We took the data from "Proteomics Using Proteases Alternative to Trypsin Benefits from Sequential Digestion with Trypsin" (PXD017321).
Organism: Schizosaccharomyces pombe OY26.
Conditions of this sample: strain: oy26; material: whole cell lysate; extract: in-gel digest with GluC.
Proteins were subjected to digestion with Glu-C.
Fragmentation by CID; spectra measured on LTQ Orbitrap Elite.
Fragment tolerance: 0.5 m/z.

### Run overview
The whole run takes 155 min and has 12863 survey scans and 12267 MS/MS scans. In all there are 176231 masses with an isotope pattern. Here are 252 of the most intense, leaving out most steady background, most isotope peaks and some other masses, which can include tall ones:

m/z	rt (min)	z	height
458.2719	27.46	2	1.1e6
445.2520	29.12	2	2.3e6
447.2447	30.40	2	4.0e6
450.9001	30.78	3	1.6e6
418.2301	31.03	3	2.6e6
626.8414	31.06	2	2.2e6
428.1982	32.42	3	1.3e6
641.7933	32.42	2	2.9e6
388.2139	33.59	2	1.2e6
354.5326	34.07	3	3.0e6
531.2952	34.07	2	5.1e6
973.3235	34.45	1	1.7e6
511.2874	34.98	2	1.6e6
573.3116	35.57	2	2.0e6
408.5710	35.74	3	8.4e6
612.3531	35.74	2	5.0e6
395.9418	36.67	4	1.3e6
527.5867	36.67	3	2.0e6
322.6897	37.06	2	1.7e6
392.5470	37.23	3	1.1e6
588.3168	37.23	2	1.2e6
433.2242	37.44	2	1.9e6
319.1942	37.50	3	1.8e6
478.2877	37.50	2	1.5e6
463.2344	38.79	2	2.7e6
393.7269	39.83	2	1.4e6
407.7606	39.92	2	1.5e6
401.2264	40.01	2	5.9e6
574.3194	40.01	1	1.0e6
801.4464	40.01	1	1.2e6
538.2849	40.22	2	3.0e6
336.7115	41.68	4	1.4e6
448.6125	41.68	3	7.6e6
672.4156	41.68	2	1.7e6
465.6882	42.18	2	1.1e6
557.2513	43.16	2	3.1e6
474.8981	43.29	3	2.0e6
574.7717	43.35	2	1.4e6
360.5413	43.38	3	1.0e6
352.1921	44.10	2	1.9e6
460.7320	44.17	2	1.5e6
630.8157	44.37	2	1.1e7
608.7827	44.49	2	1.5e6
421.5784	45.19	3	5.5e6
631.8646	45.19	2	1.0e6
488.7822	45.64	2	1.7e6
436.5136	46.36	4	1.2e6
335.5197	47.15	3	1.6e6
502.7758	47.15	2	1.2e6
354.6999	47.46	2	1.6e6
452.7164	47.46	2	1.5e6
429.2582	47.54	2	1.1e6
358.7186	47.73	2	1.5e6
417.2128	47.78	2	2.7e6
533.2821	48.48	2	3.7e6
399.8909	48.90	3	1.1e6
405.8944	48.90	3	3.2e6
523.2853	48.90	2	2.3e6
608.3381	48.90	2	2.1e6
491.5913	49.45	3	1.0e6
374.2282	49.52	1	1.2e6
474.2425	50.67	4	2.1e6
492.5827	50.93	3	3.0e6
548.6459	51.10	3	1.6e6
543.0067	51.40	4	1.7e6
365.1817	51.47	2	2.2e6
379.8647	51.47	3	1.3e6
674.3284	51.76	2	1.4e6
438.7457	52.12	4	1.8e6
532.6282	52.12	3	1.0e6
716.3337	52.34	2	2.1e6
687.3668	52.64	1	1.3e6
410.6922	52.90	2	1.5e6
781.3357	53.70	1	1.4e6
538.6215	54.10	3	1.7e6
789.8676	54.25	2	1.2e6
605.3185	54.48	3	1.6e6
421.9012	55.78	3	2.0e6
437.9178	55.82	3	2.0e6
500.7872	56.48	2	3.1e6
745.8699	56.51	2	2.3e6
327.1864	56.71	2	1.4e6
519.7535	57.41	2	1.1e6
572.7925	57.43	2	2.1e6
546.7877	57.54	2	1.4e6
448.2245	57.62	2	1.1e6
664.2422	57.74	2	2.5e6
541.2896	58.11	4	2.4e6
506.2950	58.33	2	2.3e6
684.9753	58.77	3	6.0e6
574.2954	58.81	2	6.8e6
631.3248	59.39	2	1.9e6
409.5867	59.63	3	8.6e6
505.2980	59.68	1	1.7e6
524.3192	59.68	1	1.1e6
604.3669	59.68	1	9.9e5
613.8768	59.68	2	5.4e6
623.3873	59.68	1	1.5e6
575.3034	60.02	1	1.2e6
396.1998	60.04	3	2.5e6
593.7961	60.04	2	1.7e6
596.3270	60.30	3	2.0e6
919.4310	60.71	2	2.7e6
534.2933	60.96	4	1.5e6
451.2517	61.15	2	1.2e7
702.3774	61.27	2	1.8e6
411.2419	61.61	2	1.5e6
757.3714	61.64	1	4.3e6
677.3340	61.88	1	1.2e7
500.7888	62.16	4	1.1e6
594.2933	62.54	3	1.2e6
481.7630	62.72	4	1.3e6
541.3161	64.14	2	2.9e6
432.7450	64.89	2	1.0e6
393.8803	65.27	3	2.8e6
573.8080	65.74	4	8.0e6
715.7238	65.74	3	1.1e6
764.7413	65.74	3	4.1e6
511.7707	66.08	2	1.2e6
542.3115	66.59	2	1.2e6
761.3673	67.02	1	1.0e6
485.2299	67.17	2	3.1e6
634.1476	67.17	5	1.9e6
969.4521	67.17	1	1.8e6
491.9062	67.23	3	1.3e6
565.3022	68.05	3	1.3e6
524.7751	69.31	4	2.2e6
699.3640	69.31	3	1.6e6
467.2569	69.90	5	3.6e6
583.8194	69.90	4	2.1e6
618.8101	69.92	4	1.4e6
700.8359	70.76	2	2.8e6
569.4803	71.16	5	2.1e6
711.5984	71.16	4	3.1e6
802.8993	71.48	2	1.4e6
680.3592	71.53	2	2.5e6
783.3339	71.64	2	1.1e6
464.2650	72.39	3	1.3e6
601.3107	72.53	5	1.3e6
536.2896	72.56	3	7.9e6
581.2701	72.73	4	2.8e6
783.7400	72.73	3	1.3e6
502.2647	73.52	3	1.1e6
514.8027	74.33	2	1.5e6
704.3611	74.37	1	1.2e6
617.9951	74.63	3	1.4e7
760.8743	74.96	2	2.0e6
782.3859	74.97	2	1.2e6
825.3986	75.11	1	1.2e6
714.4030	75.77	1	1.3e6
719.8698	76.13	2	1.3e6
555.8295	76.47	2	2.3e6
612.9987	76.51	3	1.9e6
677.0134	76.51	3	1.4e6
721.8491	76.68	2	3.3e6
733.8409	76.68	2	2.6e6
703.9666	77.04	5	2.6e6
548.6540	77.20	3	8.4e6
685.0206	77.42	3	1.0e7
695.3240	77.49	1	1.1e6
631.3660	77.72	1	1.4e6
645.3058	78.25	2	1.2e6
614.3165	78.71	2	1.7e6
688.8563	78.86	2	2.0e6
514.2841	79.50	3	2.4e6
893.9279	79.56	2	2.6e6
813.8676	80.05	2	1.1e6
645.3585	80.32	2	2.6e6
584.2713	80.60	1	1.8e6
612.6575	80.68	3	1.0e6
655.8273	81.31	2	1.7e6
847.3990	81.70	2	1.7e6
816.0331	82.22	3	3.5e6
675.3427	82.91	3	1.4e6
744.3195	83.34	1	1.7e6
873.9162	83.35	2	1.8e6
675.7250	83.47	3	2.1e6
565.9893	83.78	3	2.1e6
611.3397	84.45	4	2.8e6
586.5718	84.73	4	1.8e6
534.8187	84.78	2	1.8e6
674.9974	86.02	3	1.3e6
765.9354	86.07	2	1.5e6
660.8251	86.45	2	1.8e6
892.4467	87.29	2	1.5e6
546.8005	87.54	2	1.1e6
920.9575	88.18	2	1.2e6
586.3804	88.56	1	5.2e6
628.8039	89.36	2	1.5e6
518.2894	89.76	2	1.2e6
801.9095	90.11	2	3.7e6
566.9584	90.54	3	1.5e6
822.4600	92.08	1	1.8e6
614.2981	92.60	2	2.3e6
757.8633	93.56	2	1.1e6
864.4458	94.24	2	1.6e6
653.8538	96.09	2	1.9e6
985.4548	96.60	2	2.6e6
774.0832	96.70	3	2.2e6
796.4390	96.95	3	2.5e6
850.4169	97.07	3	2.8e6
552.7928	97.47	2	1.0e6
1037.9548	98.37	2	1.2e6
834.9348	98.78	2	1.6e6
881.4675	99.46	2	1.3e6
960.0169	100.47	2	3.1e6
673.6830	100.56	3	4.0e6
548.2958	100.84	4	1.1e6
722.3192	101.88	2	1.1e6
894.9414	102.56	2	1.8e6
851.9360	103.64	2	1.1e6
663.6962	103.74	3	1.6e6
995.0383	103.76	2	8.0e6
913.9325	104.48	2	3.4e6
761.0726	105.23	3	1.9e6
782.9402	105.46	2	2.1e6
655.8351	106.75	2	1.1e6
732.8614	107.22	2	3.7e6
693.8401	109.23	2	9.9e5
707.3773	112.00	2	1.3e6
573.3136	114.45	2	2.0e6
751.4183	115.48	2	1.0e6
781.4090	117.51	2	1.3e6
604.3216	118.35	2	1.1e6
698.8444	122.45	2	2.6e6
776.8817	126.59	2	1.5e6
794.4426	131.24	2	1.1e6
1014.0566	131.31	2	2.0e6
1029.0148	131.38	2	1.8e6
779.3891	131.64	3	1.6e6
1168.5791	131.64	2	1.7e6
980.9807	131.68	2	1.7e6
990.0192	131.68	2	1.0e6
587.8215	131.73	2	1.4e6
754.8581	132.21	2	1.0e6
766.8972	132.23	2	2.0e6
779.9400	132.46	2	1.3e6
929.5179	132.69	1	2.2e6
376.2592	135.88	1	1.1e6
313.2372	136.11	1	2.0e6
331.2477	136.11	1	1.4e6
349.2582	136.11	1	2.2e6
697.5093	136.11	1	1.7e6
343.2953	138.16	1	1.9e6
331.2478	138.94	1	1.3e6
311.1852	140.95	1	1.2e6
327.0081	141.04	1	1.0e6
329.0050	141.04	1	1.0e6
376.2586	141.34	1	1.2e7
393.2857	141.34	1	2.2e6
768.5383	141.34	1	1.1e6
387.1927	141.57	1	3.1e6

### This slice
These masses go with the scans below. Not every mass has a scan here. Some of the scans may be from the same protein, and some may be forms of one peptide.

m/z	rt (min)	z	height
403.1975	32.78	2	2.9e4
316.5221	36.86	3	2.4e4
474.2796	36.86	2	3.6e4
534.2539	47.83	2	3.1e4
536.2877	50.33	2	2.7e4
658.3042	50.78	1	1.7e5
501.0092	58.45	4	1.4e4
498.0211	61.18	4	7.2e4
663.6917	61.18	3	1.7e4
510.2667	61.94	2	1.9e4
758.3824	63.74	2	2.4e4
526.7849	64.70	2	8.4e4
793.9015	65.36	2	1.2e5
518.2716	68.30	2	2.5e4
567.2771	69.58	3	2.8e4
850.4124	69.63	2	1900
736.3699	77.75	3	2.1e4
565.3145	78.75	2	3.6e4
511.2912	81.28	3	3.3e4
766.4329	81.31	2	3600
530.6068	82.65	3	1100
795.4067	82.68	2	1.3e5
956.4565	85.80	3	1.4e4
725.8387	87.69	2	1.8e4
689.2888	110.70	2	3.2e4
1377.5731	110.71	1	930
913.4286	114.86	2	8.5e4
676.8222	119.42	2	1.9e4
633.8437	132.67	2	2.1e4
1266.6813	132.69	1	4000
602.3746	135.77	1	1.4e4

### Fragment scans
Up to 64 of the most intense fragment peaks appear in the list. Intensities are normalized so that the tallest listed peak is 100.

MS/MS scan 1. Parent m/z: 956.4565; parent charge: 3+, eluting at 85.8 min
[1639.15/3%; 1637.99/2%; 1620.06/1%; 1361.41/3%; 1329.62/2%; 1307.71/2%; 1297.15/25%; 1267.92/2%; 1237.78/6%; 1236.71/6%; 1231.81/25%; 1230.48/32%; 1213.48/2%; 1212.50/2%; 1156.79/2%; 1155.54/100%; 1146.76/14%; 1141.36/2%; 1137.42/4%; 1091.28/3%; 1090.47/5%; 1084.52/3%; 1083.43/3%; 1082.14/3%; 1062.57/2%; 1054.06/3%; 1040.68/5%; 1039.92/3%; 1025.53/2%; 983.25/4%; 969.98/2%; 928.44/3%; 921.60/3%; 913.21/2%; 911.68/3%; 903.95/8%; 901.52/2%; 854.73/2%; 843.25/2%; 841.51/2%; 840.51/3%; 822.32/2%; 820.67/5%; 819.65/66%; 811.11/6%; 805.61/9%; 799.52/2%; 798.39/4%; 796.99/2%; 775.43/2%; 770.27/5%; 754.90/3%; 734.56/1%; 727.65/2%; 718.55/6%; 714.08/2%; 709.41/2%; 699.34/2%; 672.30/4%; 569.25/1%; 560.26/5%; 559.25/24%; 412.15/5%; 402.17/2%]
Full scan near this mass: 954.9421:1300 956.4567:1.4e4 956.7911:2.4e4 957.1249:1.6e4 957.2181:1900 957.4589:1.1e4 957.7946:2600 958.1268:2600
Top candidate: SDKAPDLIELNRDAVPASADTEPGEQE
Chance of being right: 99%
From: 26S proteasome regulatory subunit rpn2 (rpn2, O74762)
Interpreted peaks: 559.25 [y5], 560.26 [y5 iso1], 819.65 [b15(2+)], 840.51 [b8], 841.51 [b8 iso1], 1039.92 [b20(2+)], 1090.47 [b21(2+)], 1155.54 [b22(2+)], 1230.48 [y12], 1231.81 [b24(2+)], 1329.62 [y13]

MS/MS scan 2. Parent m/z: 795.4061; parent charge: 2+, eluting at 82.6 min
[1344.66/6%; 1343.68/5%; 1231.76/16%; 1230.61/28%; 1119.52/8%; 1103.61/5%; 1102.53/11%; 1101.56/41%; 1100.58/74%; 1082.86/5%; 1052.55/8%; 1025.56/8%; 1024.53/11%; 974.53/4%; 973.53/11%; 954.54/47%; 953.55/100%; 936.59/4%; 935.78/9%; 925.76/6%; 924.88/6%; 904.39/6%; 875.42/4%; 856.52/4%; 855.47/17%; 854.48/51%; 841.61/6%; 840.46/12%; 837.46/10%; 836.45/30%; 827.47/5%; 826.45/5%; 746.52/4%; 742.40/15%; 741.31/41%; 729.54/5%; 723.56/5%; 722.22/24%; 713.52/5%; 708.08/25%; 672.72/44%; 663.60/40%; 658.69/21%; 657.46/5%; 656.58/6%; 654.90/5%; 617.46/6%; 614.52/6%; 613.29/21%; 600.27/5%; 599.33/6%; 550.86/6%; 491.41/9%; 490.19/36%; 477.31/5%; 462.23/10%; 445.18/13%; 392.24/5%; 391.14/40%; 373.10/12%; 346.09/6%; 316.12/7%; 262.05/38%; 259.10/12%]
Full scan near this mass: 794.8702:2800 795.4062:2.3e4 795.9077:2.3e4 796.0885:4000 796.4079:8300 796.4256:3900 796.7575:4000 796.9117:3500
Top candidate: [Acetyl]-SFNVPKEEEKIVE
Chance of being right: 99%
From: Isoleucine--tRNA ligase, cytoplasmic (irs1, O13651)
Interpreted peaks: 259.10 [b2-H2O], 373.10 [b3-H2O], 391.14 [b3], 392.24 [b3 iso1], 462.23 [a4], 490.19 [b4], 550.86 [y9(2+)], 599.33 [y5-H2O], 617.46 [y5], 746.52 [y6], 826.45 [b7-H2O], 875.42 [y7], 973.53 [b8], 974.53 [b8 iso1], 1100.58 [y9], 1101.56 [y9 iso1], 1102.53 [b9], 1103.61 [b9 iso1], 1230.61 [b10], 1231.76 [b10 iso1], 1343.68 [b11]

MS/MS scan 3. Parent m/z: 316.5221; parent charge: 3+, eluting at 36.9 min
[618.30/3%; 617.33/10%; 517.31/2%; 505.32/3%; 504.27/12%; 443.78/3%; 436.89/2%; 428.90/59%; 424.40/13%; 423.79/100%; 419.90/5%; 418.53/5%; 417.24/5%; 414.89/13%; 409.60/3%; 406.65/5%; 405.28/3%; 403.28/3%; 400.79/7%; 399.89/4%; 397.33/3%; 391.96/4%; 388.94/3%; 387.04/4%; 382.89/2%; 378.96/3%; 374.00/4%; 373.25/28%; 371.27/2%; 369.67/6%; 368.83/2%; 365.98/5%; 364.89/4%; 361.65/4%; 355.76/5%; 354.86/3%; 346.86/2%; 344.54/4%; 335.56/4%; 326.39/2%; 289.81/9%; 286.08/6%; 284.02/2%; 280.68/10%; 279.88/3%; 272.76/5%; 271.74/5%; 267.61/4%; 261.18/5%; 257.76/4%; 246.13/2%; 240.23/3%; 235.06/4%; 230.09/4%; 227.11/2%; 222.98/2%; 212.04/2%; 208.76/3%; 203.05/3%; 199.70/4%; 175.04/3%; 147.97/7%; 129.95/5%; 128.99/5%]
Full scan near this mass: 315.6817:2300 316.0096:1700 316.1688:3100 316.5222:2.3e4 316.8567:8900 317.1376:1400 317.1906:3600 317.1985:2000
Top candidate: TTKISRLE
Chance of being right: 99%
From: Thioredoxin-like protein 1 (txl1, Q9USR1)
Interpreted peaks: 147.97 [y1], 203.05 [b2], 261.18 [y2], 373.25 [y6(2+)], 414.89 [y7-H2O(2+)], 417.24 [y3], 423.79 [y7(2+)], 504.27 [y4], 505.32 [y4 iso1], 617.33 [y5], 618.30 [y5 iso1]

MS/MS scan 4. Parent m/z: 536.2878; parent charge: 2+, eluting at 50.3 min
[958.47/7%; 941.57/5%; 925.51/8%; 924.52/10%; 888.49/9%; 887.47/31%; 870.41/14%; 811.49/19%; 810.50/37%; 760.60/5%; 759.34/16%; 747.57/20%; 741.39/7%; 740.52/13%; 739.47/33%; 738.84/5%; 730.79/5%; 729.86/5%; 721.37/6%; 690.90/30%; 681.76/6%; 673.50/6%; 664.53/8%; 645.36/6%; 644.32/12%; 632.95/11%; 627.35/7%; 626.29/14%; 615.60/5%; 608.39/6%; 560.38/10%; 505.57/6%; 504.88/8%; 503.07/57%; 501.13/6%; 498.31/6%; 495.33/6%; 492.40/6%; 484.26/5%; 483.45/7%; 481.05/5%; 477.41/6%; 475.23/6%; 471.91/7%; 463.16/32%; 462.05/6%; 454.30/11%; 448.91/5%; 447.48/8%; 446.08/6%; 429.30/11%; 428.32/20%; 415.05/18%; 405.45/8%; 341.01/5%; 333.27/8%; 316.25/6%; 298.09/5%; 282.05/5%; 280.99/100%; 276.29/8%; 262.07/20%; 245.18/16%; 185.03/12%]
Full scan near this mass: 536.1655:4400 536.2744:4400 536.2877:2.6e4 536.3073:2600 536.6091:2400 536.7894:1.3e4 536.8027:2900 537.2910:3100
Top candidate: LAKDPTLANE
Chance of being right: 99%
From: KRR1 small subunit processome component homolog (mis3, O74777)
Interpreted peaks: 185.03 [b2], 262.07 [y2], 333.27 [y3], 428.32 [b4], 446.08 [y4], 608.39 [b6-H2O], 626.29 [b6 or y6-H2O], 644.32 [y6], 645.36 [y6 iso1], 721.37 [b7-H2O], 739.47 [b7], 740.52 [b7 iso1], 759.34 [y7], 810.50 [b8], 811.49 [b8 iso1], 870.41 [y8-NH3], 887.47 [y8], 888.49 [y8 iso1], 924.52 [b9], 958.47 [y9]

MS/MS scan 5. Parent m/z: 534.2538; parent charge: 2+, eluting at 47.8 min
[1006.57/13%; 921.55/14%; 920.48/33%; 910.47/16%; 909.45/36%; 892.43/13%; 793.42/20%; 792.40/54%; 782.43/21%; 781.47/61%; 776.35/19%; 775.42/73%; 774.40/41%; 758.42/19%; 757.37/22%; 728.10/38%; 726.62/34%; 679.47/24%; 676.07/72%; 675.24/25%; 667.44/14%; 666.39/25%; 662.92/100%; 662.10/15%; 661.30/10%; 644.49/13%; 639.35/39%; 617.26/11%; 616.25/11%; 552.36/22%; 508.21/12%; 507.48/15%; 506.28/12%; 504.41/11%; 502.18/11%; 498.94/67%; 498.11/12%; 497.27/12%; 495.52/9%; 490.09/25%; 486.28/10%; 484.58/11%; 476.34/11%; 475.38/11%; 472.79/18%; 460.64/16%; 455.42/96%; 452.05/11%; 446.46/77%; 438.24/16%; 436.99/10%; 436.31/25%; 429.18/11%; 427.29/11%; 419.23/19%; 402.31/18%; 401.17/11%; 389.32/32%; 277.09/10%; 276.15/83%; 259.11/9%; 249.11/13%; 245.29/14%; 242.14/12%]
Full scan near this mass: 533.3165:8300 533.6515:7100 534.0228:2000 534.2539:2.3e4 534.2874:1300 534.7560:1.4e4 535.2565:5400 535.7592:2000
Top candidate: ASQDNYLKE
Chance of being right: 99%
From: Negative regulator of ofd1 (nro1, Q9USJ7)
Interpreted peaks: 259.11 [a3 or y2-NH3], 276.15 [y2], 389.32 [y3], 402.31 [b4], 455.42 [y7(2+)], 498.94 [y8(2+)], 552.36 [y4], 661.30 [b6-H2O], 666.39 [y5], 667.44 [y5 iso1], 774.40 [b7-H2O], 775.42 [b7-NH3], 776.35 [b7-NH3 iso1], 781.47 [y6], 782.43 [y6 iso1], 792.40 [b7], 793.42 [b7 iso1], 909.45 [y7], 910.47 [y7 iso1], 920.48 [b8], 921.55 [b8 iso1]

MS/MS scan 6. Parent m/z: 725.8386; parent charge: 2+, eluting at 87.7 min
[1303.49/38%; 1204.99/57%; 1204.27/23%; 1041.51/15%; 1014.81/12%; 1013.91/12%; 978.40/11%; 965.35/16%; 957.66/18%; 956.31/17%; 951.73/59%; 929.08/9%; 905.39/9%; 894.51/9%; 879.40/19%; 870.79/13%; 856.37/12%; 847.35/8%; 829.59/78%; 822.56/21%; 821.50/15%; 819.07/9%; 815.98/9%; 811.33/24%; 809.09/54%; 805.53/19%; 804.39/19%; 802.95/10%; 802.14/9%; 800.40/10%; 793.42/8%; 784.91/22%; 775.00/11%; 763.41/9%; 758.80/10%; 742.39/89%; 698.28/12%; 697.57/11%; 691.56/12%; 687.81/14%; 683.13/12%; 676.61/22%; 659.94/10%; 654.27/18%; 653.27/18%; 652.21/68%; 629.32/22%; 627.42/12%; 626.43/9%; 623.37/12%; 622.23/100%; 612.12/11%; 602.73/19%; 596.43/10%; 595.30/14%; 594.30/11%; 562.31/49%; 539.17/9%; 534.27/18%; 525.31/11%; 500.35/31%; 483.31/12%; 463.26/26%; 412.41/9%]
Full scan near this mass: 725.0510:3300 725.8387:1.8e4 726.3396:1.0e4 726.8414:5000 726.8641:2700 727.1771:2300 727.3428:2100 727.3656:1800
Top candidate: AQGSGVELSPDYVE
Chance of being right: 99%
From: Negative regulator of ofd1 (nro1, Q9USJ7)
Interpreted peaks: 483.31 [b6-NH3], 500.35 [b6], 525.31 [y4], 622.23 [y5], 623.37 [y5 iso1], 629.32 [b7], 742.39 [b8], 804.39 [y7-H2O], 822.56 [y7], 829.59 [b9], 951.73 [y8], 1041.51 [b11], 1303.49 [b13]

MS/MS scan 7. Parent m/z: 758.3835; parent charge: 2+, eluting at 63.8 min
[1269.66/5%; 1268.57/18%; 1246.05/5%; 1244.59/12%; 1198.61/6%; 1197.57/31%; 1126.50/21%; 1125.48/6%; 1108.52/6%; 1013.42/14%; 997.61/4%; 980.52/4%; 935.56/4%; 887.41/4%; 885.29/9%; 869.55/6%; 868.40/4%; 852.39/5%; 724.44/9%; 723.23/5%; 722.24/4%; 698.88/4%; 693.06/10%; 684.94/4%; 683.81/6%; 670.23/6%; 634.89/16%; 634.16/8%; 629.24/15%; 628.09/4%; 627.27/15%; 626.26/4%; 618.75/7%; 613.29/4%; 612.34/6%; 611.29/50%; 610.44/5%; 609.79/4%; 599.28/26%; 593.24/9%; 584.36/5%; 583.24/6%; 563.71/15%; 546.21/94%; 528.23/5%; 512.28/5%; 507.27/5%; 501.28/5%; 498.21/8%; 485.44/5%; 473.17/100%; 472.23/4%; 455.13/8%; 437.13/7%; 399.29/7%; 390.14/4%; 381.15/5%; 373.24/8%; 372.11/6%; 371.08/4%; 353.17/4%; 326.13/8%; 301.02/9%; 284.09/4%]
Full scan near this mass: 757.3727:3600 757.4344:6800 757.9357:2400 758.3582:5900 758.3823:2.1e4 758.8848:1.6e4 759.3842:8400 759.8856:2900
Top candidate: MIQQQQQQLAAQT
Chance of being right: 99%
From: Probable mitochondrial import receptor subunit tom40 (tom40, O13656)
Interpreted peaks: 301.02 [y3-H2O], 372.11 [y4-H2O], 373.24 [b3], 390.14 [y4], 473.17 [a4], 501.28 [b4], 611.29 [b5-H2O], 629.24 [b5], 868.40 [b7-NH3], 885.29 [b7], 887.41 [y8], 1013.42 [b8], 1108.52 [b9-H2O], 1125.48 [y10-H2O], 1126.50 [b9], 1197.57 [b10], 1198.61 [b10 iso1], 1268.57 [b11], 1269.66 [b11 iso1]

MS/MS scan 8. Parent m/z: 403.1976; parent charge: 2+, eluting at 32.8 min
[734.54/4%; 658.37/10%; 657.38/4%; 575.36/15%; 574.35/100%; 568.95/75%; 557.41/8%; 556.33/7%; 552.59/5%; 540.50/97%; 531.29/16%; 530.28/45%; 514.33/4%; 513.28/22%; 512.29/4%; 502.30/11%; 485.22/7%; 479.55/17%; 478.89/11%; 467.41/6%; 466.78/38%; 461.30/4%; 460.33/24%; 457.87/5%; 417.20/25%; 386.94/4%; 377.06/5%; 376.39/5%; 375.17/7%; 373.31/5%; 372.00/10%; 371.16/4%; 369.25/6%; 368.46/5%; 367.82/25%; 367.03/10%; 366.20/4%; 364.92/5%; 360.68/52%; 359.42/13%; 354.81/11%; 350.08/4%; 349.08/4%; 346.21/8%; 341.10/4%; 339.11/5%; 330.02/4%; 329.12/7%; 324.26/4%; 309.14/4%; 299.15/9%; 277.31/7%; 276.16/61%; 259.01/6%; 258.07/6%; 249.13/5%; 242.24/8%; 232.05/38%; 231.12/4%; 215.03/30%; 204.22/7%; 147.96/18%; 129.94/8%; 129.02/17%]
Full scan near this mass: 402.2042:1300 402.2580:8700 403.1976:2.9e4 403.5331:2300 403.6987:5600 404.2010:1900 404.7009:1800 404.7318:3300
Top candidate: AC[Carbamidomethyl]NAIKE
Chance of being right: 99%
From: Negative regulator of ofd1 (nro1, Q9USJ7)
Interpreted peaks: 147.96 [y1], 215.03 [b2-NH3], 232.05 [b2], 276.16 [y2], 329.12 [b3-NH3], 346.21 [b3], 367.82 [y6(2+)], 417.20 [b4], 460.33 [y4], 461.30 [y4 iso1], 502.30 [a5], 512.29 [b5-H2O], 513.28 [b5-NH3], 514.33 [b5-NH3 iso1], 530.28 [b5], 531.29 [b5 iso1], 556.33 [y5-H2O], 557.41 [y5-NH3], 574.35 [y5], 575.36 [y5 iso1], 658.37 [b6]

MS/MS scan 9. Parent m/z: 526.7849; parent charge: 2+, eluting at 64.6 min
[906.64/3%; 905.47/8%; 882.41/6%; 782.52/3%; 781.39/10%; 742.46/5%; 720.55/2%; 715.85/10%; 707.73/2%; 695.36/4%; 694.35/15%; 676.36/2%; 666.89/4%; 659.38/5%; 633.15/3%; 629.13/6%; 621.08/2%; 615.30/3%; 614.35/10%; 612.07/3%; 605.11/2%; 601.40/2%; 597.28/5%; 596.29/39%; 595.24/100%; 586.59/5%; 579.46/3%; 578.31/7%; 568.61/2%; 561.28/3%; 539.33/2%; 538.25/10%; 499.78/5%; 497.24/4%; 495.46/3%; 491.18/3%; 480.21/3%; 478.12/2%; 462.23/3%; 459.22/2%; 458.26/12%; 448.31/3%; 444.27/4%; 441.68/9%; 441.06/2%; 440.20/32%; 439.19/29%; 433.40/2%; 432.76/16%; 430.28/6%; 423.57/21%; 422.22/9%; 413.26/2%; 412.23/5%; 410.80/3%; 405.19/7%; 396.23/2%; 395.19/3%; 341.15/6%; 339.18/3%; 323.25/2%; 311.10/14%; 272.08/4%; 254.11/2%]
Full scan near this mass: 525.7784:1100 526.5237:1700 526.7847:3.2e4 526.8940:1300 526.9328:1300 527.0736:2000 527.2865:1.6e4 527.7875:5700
Top candidate: GLTSVGVKYE
Chance of being right: 99%
From: Probable mitochondrial import receptor subunit tom40 (tom40, O13656)
Interpreted peaks: 254.11 [b3-H2O], 272.08 [b3], 311.10 [y2], 341.15 [b4-H2O], 422.22 [y3-NH3], 430.28 [a5], 432.76 [y8-H2O(2+)], 439.19 [y3], 440.20 [b5-H2O], 441.06 [b5-H2O iso1], 441.68 [y8(2+)], 458.26 [b5], 459.22 [b5 iso1], 497.24 [b6-H2O], 538.25 [y4], 539.33 [y4 iso1], 595.24 [y5], 596.29 [y5 iso1], 614.35 [b7], 615.30 [b7 iso1], 676.36 [y6-H2O], 694.35 [y6], 695.36 [y6 iso1], 742.46 [b8], 781.39 [y7], 782.52 [y7 iso1], 882.41 [y8], 905.47 [b9], 906.64 [b9 iso1]

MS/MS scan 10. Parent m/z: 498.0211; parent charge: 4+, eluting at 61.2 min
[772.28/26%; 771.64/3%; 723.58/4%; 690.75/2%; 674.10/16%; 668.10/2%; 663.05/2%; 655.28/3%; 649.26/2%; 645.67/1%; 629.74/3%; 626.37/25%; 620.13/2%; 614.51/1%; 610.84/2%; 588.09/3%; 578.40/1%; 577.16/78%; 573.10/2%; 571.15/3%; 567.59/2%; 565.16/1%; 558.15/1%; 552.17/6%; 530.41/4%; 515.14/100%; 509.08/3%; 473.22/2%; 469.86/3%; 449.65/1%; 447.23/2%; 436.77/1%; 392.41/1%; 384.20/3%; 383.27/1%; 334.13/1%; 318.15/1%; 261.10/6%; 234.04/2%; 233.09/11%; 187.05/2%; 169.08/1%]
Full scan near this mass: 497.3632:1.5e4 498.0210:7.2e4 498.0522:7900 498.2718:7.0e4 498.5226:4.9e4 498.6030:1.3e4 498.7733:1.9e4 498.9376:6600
Top candidate: LFGEPVGDSSKGKLQKVEA
Chance of being right: 99%
From: Thioredoxin-like protein 1 (txl1, Q9USR1)
Interpreted peaks: 233.09 [a2], 261.10 [b2], 447.23 [b4], 515.14 [y15(3+)], 577.16 [y17(3+)], 626.37 [y18(3+) or b6-NH3], 674.10 [y13(2+)], 723.58 [y14(2+)], 772.28 [y15(2+) or b15(2+)]

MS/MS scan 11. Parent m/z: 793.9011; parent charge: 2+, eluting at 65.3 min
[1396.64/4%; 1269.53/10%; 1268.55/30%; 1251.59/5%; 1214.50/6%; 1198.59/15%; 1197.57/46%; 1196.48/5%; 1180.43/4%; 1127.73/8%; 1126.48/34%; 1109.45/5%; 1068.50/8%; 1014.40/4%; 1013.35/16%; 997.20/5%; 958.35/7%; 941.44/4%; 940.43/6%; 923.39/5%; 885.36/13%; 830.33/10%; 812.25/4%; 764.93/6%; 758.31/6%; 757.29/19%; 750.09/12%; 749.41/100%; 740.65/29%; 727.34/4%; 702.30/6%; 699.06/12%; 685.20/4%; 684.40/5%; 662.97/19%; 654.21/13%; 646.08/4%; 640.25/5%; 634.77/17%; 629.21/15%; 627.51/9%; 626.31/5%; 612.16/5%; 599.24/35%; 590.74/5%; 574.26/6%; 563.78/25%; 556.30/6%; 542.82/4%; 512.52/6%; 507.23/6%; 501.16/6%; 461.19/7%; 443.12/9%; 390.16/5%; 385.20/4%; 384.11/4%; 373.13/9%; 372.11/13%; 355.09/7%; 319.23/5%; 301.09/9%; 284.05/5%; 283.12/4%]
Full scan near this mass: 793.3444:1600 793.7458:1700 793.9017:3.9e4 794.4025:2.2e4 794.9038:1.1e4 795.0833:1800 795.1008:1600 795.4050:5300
Compared with scan 7, the neutral mass is about 71.04 Da heavier. Recurring here: that scan's b4, b5, b7, b8, b9, b10 and b11. Moved by the same mass: that scan's y4 to 461.19 (y5 here), y8 to 958.35 (y9 here).
Top candidate: MIQQQQQQLAAQTA
Chance of being right: 99%
From: Probable mitochondrial import receptor subunit tom40 (tom40, O13656)
Interpreted peaks: 301.09 [y3-H2O], 319.23 [y3], 355.09 [b3-H2O], 372.11 [y4-H2O], 390.16 [y4], 443.12 [y5-H2O], 461.19 [y5], 501.16 [b4], 556.30 [y6-H2O], 574.26 [y6], 612.16 [b5-NH3], 629.21 [b5], 684.40 [y7-H2O], 702.30 [y7], 757.29 [b6], 758.31 [b6 iso1], 830.33 [y8], 885.36 [b7], 940.43 [y9-H2O], 958.35 [y9], 1013.35 [b8], 1014.40 [b8 iso1], 1068.50 [y10-H2O], 1109.45 [b9-NH3], 1126.48 [b9], 1180.43 [b10-NH3], 1196.48 [y11-H2O], 1197.57 [b10], 1198.59 [b10 iso1], 1214.50 [y11], 1251.59 [b11-NH3], 1268.55 [b11], 1269.53 [b11 iso1], 1396.64 [b12]

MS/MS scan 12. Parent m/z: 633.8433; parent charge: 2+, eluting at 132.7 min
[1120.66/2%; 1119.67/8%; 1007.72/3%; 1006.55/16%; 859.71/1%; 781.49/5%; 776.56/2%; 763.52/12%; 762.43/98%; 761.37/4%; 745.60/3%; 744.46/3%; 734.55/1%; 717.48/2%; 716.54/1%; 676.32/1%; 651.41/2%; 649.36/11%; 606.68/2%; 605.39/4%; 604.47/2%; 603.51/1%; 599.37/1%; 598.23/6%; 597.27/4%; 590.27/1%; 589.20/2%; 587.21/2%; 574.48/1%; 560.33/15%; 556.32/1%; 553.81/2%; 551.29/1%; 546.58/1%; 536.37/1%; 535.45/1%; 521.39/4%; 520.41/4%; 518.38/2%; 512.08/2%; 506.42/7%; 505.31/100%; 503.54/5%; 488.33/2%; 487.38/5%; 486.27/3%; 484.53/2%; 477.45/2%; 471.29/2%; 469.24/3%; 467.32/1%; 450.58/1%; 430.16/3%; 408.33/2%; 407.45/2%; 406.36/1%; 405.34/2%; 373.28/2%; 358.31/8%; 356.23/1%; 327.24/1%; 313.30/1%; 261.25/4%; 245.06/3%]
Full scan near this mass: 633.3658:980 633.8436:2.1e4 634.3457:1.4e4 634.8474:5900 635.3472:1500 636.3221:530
Top candidate: QLMIYIPFLE
Chance of being right: 99%
From: Thioredoxin-like protein 1 (txl1, Q9USR1)
Interpreted peaks: 261.25 [y2], 408.33 [y3], 469.24 [b4-NH3], 486.27 [b4], 487.38 [y4-H2O], 488.33 [y4-H2O iso1], 505.31 [y4], 506.42 [y4 iso1], 649.36 [b5], 744.46 [b6-H2O], 762.43 [b6], 763.52 [b6 iso1], 781.49 [y6], 1006.55 [b8], 1007.72 [b8 iso1], 1119.67 [b9]

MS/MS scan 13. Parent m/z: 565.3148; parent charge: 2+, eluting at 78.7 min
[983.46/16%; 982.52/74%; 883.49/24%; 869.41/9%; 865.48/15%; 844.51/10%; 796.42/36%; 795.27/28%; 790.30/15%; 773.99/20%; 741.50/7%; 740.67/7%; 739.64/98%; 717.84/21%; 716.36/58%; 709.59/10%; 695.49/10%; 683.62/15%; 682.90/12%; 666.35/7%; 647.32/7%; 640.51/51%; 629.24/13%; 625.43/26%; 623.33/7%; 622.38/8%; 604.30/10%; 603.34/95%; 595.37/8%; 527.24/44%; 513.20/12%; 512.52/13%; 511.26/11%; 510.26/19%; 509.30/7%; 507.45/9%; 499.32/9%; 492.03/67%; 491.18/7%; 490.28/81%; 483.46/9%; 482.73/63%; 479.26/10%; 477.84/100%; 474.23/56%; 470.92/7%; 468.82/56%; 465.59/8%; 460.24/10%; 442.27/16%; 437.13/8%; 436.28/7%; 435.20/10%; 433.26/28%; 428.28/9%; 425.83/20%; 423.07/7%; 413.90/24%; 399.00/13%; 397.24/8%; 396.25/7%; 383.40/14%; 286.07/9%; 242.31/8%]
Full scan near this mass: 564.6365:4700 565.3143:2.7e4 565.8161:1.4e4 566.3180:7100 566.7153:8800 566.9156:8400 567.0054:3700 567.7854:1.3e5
Top candidate: GDLQIIRSVE
Chance of being right: 99%
From: Isoleucine--tRNA ligase, cytoplasmic (irs1, O13651)
Interpreted peaks: 286.07 [b3], 396.25 [b4-H2O], 479.26 [y8(2+)], 490.28 [y4], 491.18 [y4 iso1], 492.03 [b9(2+)], 509.30 [b5-H2O], 510.26 [b5-NH3], 527.24 [b5], 603.34 [y5], 604.30 [y5 iso1], 622.38 [b6-H2O], 716.36 [y6], 796.42 [b7], 844.51 [y7], 865.48 [b8-H2O], 883.49 [b8], 982.52 [b9], 983.46 [b9 iso1]

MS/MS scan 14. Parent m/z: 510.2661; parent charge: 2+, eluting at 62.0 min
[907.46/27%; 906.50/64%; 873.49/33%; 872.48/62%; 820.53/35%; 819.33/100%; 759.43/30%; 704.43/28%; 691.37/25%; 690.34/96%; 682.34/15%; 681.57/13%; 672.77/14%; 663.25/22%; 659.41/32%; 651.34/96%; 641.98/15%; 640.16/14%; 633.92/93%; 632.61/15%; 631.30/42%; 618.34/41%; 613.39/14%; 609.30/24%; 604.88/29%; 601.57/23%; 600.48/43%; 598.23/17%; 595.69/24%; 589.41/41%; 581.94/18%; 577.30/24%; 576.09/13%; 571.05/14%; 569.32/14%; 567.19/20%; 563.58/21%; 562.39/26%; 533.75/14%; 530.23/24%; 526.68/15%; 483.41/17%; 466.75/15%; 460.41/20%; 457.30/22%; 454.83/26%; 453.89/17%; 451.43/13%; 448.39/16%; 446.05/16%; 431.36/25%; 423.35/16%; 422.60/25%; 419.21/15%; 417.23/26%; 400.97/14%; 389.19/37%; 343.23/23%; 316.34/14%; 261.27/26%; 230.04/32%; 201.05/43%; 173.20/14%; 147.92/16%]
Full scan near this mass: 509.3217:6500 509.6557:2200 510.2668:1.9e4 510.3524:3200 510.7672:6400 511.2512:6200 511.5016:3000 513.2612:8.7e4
Top candidate: ISDDVTKIE
Chance of being right: 99%
From: 26S proteasome regulatory subunit rpn2 (rpn2, O74762)
Interpreted peaks: 173.20 [a2], 201.05 [b2], 261.27 [y2], 389.19 [y3], 453.89 [y8(2+)], 530.23 [b5], 589.41 [y5], 613.39 [b6-H2O], 631.30 [b6], 704.43 [y6], 759.43 [b7], 819.33 [y7], 820.53 [y7 iso1], 872.48 [b8], 873.49 [b8 iso1], 906.50 [y8], 907.46 [y8 iso1]

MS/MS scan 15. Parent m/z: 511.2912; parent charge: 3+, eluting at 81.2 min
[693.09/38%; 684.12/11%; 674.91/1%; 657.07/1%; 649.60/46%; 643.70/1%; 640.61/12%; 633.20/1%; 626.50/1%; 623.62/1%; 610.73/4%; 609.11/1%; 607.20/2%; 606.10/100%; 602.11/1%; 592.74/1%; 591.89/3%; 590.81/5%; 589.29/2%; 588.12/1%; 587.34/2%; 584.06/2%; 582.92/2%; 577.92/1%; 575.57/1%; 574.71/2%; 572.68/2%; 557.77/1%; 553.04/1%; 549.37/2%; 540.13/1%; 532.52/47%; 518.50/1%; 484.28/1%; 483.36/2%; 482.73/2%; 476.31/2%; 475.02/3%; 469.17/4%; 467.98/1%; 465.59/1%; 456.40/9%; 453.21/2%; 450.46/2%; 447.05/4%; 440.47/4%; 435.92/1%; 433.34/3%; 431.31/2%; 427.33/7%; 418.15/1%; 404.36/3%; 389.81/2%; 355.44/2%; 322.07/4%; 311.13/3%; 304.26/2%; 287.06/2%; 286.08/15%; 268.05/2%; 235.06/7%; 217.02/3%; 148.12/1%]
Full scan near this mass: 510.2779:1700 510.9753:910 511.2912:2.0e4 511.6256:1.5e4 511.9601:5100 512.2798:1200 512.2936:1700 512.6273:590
Top candidate: RRLAPAITLAFSSE
Chance of being right: 99%
From: Probable mitochondrial import receptor subunit tom40 (tom40, O13656)
Interpreted peaks: 217.02 [y2-H2O], 235.06 [y2], 322.07 [y3], 389.81 [b7(2+)], 440.47 [b8(2+)], 456.40 [b13-H2O(3+)], 469.17 [y4], 532.52 [b10(2+)], 606.10 [b11(2+)], 640.61 [b12-H2O(2+)], 649.60 [b12(2+)], 684.12 [b13-H2O(2+)], 693.09 [b13(2+)]

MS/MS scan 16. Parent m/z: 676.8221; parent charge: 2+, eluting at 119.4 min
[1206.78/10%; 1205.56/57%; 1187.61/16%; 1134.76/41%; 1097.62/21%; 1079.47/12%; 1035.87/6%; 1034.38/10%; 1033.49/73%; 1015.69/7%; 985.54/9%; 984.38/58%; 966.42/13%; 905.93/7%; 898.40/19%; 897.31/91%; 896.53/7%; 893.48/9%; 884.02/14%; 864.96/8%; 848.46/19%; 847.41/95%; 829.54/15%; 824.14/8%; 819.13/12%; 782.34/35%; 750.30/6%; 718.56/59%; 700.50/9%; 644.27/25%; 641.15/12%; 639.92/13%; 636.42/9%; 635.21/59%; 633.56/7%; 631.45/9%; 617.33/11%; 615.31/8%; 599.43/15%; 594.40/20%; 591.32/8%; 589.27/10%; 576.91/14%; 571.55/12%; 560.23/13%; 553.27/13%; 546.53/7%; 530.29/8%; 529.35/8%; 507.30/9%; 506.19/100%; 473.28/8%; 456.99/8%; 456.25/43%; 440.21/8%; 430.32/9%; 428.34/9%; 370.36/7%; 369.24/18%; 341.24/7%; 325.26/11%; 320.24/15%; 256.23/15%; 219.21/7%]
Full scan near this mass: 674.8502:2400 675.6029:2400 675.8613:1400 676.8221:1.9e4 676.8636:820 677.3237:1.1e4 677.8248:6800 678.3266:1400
Top candidate: GVVLSDFEWTAE
Chance of being right: 99%
From: Long-chain-fatty-acid--CoA ligase 2 (lcf2, Q9P7D7)
Interpreted peaks: 219.21 [y2], 256.23 [b3], 320.24 [y3], 341.24 [a4], 369.24 [b4], 428.34 [a5], 456.25 [b5], 506.19 [y4], 507.30 [y4 iso1], 553.27 [b6-H2O], 617.33 [y5-H2O], 635.21 [y5], 718.56 [b7], 782.34 [y6], 847.41 [b8], 848.46 [b8 iso1], 897.31 [y7], 898.40 [y7 iso1], 966.42 [y8-H2O], 984.38 [y8], 985.54 [y8 iso1], 1033.49 [b9], 1034.38 [b9 iso1], 1079.47 [y9-H2O], 1097.62 [y9], 1187.61 [b11-H2O], 1205.56 [b11]

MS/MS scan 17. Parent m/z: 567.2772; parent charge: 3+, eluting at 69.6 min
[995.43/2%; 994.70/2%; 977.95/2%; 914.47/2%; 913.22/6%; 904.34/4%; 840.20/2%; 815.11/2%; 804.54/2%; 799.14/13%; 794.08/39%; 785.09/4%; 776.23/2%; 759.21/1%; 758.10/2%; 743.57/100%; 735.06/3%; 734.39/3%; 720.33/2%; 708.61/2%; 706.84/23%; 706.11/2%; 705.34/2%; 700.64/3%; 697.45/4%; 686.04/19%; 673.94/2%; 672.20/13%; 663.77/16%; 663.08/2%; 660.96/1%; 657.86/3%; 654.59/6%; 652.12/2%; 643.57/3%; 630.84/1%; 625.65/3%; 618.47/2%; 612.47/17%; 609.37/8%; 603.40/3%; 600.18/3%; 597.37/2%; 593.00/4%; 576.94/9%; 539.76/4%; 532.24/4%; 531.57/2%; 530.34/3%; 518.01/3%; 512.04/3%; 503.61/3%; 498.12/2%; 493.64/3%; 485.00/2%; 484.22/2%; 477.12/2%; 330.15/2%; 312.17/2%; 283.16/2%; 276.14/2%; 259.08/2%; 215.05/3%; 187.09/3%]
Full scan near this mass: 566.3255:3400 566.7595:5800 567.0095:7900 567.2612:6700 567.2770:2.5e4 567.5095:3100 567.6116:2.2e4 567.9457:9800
Top candidate: ITDFAGQYVKDADKE
Chance of being right: 99%
From: Isoleucine--tRNA ligase, cytoplasmic (irs1, O13651)
Interpreted peaks: 215.05 [b2], 276.14 [y2], 530.34 [b5-H2O], 576.94 [y10(2+)], 612.47 [y11(2+)], 686.04 [y12(2+)], 743.57 [y13(2+)], 794.08 [y14(2+)], 995.43 [b9]

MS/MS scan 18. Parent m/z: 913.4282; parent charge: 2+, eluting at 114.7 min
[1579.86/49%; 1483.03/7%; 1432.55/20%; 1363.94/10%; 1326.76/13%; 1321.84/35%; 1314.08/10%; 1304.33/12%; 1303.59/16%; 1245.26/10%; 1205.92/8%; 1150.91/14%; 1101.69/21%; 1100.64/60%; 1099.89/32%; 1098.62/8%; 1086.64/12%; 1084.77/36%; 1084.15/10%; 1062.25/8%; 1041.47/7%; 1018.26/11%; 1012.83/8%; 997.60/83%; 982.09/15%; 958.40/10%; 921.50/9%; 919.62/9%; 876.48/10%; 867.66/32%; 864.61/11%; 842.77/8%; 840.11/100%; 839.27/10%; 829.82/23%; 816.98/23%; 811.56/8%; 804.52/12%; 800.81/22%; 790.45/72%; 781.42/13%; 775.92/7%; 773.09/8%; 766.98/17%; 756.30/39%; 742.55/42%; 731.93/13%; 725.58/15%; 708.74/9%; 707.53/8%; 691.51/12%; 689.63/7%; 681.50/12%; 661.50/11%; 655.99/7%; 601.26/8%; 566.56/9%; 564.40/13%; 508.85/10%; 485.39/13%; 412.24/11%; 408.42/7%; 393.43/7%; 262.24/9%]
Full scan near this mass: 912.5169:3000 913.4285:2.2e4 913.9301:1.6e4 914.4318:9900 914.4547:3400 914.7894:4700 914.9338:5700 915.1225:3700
Relative to scan 6, the neutral mass is about 375.18 Da heavier. Shared peaks include scan 6's b8, b11 and b13. Shifted by that mass: that scan's y5 to 997.60 (y8 here), y8 to 1326.76 (y11 here).
Top candidate: AQGSGVELSPDYVEFVE
Chance of being right: 99%
From: Negative regulator of ofd1 (nro1, Q9USJ7)
Interpreted peaks: 601.26 [a7], 725.58 [b8-NH3], 742.55 [b8], 811.56 [b9-H2O], 997.60 [y8], 1041.47 [b11], 1084.77 [y9], 1303.59 [b13], 1326.76 [y11], 1432.55 [b14], 1483.03 [y13], 1579.86 [b15]

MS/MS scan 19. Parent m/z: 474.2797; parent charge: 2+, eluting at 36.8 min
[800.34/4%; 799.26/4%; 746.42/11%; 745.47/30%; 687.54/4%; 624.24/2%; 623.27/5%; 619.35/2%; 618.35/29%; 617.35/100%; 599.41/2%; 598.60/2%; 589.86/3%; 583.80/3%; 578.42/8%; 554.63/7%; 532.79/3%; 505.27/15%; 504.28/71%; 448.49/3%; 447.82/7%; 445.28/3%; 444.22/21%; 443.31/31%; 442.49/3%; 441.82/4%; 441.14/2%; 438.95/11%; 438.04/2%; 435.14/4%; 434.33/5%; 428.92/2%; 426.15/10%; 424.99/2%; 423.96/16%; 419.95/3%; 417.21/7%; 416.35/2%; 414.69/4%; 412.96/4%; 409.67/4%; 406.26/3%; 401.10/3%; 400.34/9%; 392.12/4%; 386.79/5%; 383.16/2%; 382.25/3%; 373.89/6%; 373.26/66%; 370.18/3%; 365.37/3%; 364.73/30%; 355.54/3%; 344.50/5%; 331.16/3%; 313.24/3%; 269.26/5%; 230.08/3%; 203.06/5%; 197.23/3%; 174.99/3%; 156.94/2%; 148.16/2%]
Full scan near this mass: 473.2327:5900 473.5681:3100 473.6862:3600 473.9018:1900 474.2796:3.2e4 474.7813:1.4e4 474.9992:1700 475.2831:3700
Same neutral mass as scan 3, at another charge and at about the same time. Shared peaks include scan 3's b2, y1, y3, y4, y5, y6(2+) and y7(2+).
Top candidate: TTKISRLE
Chance of being right: 99%
From: Thioredoxin-like protein 1 (txl1, Q9USR1)
Interpreted peaks: 148.16 [y1], 174.99 [a2], 203.06 [b2], 313.24 [b3-H2O], 331.16 [b3], 373.26 [y6(2+)], 417.21 [y3], 423.96 [y7(2+)], 426.15 [b4-H2O], 504.28 [y4], 505.27 [y4 iso1], 617.35 [y5], 618.35 [y5 iso1], 687.54 [b6], 745.47 [y6], 746.42 [y6 iso1]

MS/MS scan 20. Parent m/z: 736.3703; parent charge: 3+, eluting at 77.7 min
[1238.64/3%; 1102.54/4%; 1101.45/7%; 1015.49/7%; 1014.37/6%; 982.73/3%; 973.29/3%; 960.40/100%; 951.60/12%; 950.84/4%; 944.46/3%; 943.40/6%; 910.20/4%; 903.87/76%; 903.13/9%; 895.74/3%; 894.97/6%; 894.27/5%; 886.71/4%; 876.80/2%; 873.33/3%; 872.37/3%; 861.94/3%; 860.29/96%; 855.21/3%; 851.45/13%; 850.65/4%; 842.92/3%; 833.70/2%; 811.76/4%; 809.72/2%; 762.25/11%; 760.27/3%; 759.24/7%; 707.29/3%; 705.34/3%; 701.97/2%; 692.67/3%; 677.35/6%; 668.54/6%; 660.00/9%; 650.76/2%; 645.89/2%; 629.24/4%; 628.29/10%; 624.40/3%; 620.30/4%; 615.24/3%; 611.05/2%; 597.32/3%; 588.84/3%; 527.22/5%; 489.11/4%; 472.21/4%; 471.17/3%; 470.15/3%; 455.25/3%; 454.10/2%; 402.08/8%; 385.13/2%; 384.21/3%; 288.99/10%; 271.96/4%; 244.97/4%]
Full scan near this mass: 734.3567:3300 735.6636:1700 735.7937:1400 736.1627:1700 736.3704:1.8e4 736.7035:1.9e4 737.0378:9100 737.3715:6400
Top candidate: C[Carbamidomethyl]QLSPVGLNHSAALMTGPKPE
Chance of being right: 99%
From: Probable mitochondrial import receptor subunit tom40 (tom40, O13656)
Interpreted peaks: 244.97 [y2], 271.96 [b2-NH3], 288.99 [b2], 402.08 [b3], 470.15 [y4], 471.17 [b4-H2O], 489.11 [b4], 527.22 [y5], 597.32 [b11(2+)], 628.29 [y6], 629.24 [y6 iso1], 660.00 [b13-NH3(2+)], 759.24 [y7], 760.27 [y7 iso1], 762.25 [y15(2+)], 860.29 [y17(2+) or b17-H2O(2+)], 872.37 [y8], 903.87 [y18(2+)], 943.40 [y9], 944.46 [y9 iso1], 960.40 [y19(2+)], 1014.37 [y10], 1101.45 [y11], 1102.54 [y11 iso1], 1238.64 [y12]

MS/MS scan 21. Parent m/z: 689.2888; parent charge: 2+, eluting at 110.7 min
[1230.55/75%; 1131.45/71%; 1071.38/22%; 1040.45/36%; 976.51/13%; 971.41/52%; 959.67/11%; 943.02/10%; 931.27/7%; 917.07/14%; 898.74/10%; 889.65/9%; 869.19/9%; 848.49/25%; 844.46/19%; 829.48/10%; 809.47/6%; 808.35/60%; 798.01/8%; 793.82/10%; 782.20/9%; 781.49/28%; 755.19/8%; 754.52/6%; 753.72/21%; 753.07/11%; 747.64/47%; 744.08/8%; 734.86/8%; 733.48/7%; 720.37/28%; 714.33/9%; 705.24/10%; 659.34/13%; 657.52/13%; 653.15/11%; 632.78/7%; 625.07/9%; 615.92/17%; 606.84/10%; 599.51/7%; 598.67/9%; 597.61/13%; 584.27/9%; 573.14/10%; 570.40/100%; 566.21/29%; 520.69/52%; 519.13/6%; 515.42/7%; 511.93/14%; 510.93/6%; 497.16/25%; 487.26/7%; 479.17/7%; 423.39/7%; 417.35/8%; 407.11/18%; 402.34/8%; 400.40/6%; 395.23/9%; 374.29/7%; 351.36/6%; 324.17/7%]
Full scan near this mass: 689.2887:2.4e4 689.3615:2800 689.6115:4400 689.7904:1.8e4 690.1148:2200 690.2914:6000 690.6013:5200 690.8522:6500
Top candidate: [Acetyl]-MDIKDYYC[Carbamidomethyl]VE
Chance of being right: 99%
From: Long-chain-fatty-acid--CoA ligase 2 (lcf2, Q9P7D7)
Interpreted peaks: 374.29 [a3], 407.11 [y3], 566.21 [b8(2+)], 570.40 [y4], 615.92 [b9(2+)], 808.35 [b6], 809.47 [b6 iso1], 971.41 [b7], 976.51 [y7], 1131.45 [b8], 1230.55 [b9]

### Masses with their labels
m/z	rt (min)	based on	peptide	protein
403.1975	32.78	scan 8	AC[Carbamidomethyl]NAIKE	nro1
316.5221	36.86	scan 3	TTKISRLE	txl1
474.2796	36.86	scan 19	TTKISRLE	txl1
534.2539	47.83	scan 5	ASQDNYLKE	nro1
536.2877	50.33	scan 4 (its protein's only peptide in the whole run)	LAKDPTLANE	mis3 (rests on one peptide)
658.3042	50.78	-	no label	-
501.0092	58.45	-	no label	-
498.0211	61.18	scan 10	LFGEPVGDSSKGKLQKVEA	txl1
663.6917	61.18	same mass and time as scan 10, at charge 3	LFGEPVGDSSKGKLQKVEA	txl1
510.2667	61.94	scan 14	ISDDVTKIE	rpn2
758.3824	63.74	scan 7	MIQQQQQQLAAQT	tom40
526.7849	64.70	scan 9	GLTSVGVKYE	tom40
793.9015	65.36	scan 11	MIQQQQQQLAAQTA	tom40
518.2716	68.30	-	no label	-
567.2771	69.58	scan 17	ITDFAGQYVKDADKE	irs1
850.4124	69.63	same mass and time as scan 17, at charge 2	ITDFAGQYVKDADKE	irs1
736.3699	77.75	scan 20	C[Carbamidomethyl]QLSPVGLNHSAALMTGPKPE	tom40
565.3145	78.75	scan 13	GDLQIIRSVE	irs1
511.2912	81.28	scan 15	RRLAPAITLAFSSE	tom40
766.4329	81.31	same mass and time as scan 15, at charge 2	RRLAPAITLAFSSE	tom40
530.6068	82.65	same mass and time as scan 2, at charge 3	[Acetyl]-SFNVPKEEEKIVE	irs1
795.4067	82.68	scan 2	[Acetyl]-SFNVPKEEEKIVE	irs1
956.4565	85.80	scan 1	SDKAPDLIELNRDAVPASADTEPGEQE	rpn2
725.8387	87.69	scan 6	AQGSGVELSPDYVE	nro1
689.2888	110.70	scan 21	[Acetyl]-MDIKDYYC[Carbamidomethyl]VE	lcf2
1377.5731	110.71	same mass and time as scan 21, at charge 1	[Acetyl]-MDIKDYYC[Carbamidomethyl]VE	lcf2
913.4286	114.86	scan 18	AQGSGVELSPDYVEFVE	nro1
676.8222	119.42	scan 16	GVVLSDFEWTAE	lcf2
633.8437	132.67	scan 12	QLMIYIPFLE	txl1
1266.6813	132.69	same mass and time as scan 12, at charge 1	QLMIYIPFLE	txl1
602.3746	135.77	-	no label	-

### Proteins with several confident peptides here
- Scans 1 and 14: 2 peptides of 26S proteasome regulatory subunit rpn2 (rpn2, O74762). These scans cover residues 48-56 and 924-950 of its 965 residues.
- Scans 2, 13 and 17: 3 peptides of Isoleucine--tRNA ligase, cytoplasmic (irs1, O13651). These scans cover residues 2-14, 358-372 and 938-947 of its 1064 residues.
- Scans 3, 10, 12 and 19: 3 peptides of Thioredoxin-like protein 1 (txl1, Q9USR1). These scans cover residues 168-177 and 264-290 of its 290 residues.
- Scans 5, 6, 8 and 18: 4 peptides of Negative regulator of ofd1 (nro1, Q9USJ7). These scans cover residues 357-389 of its 393 residues.
- Scans 7, 9, 11, 15 and 20: 5 peptides of Probable mitochondrial import receptor subunit tom40 (tom40, O13656). These scans cover residues 242-272, 294-307 and 331-344 of its 344 residues.
- Scans 16 and 21: 2 peptides of Long-chain-fatty-acid--CoA ligase 2 (lcf2, Q9P7D7). These scans cover residues 1-10 and 647-658 of its 689 residues.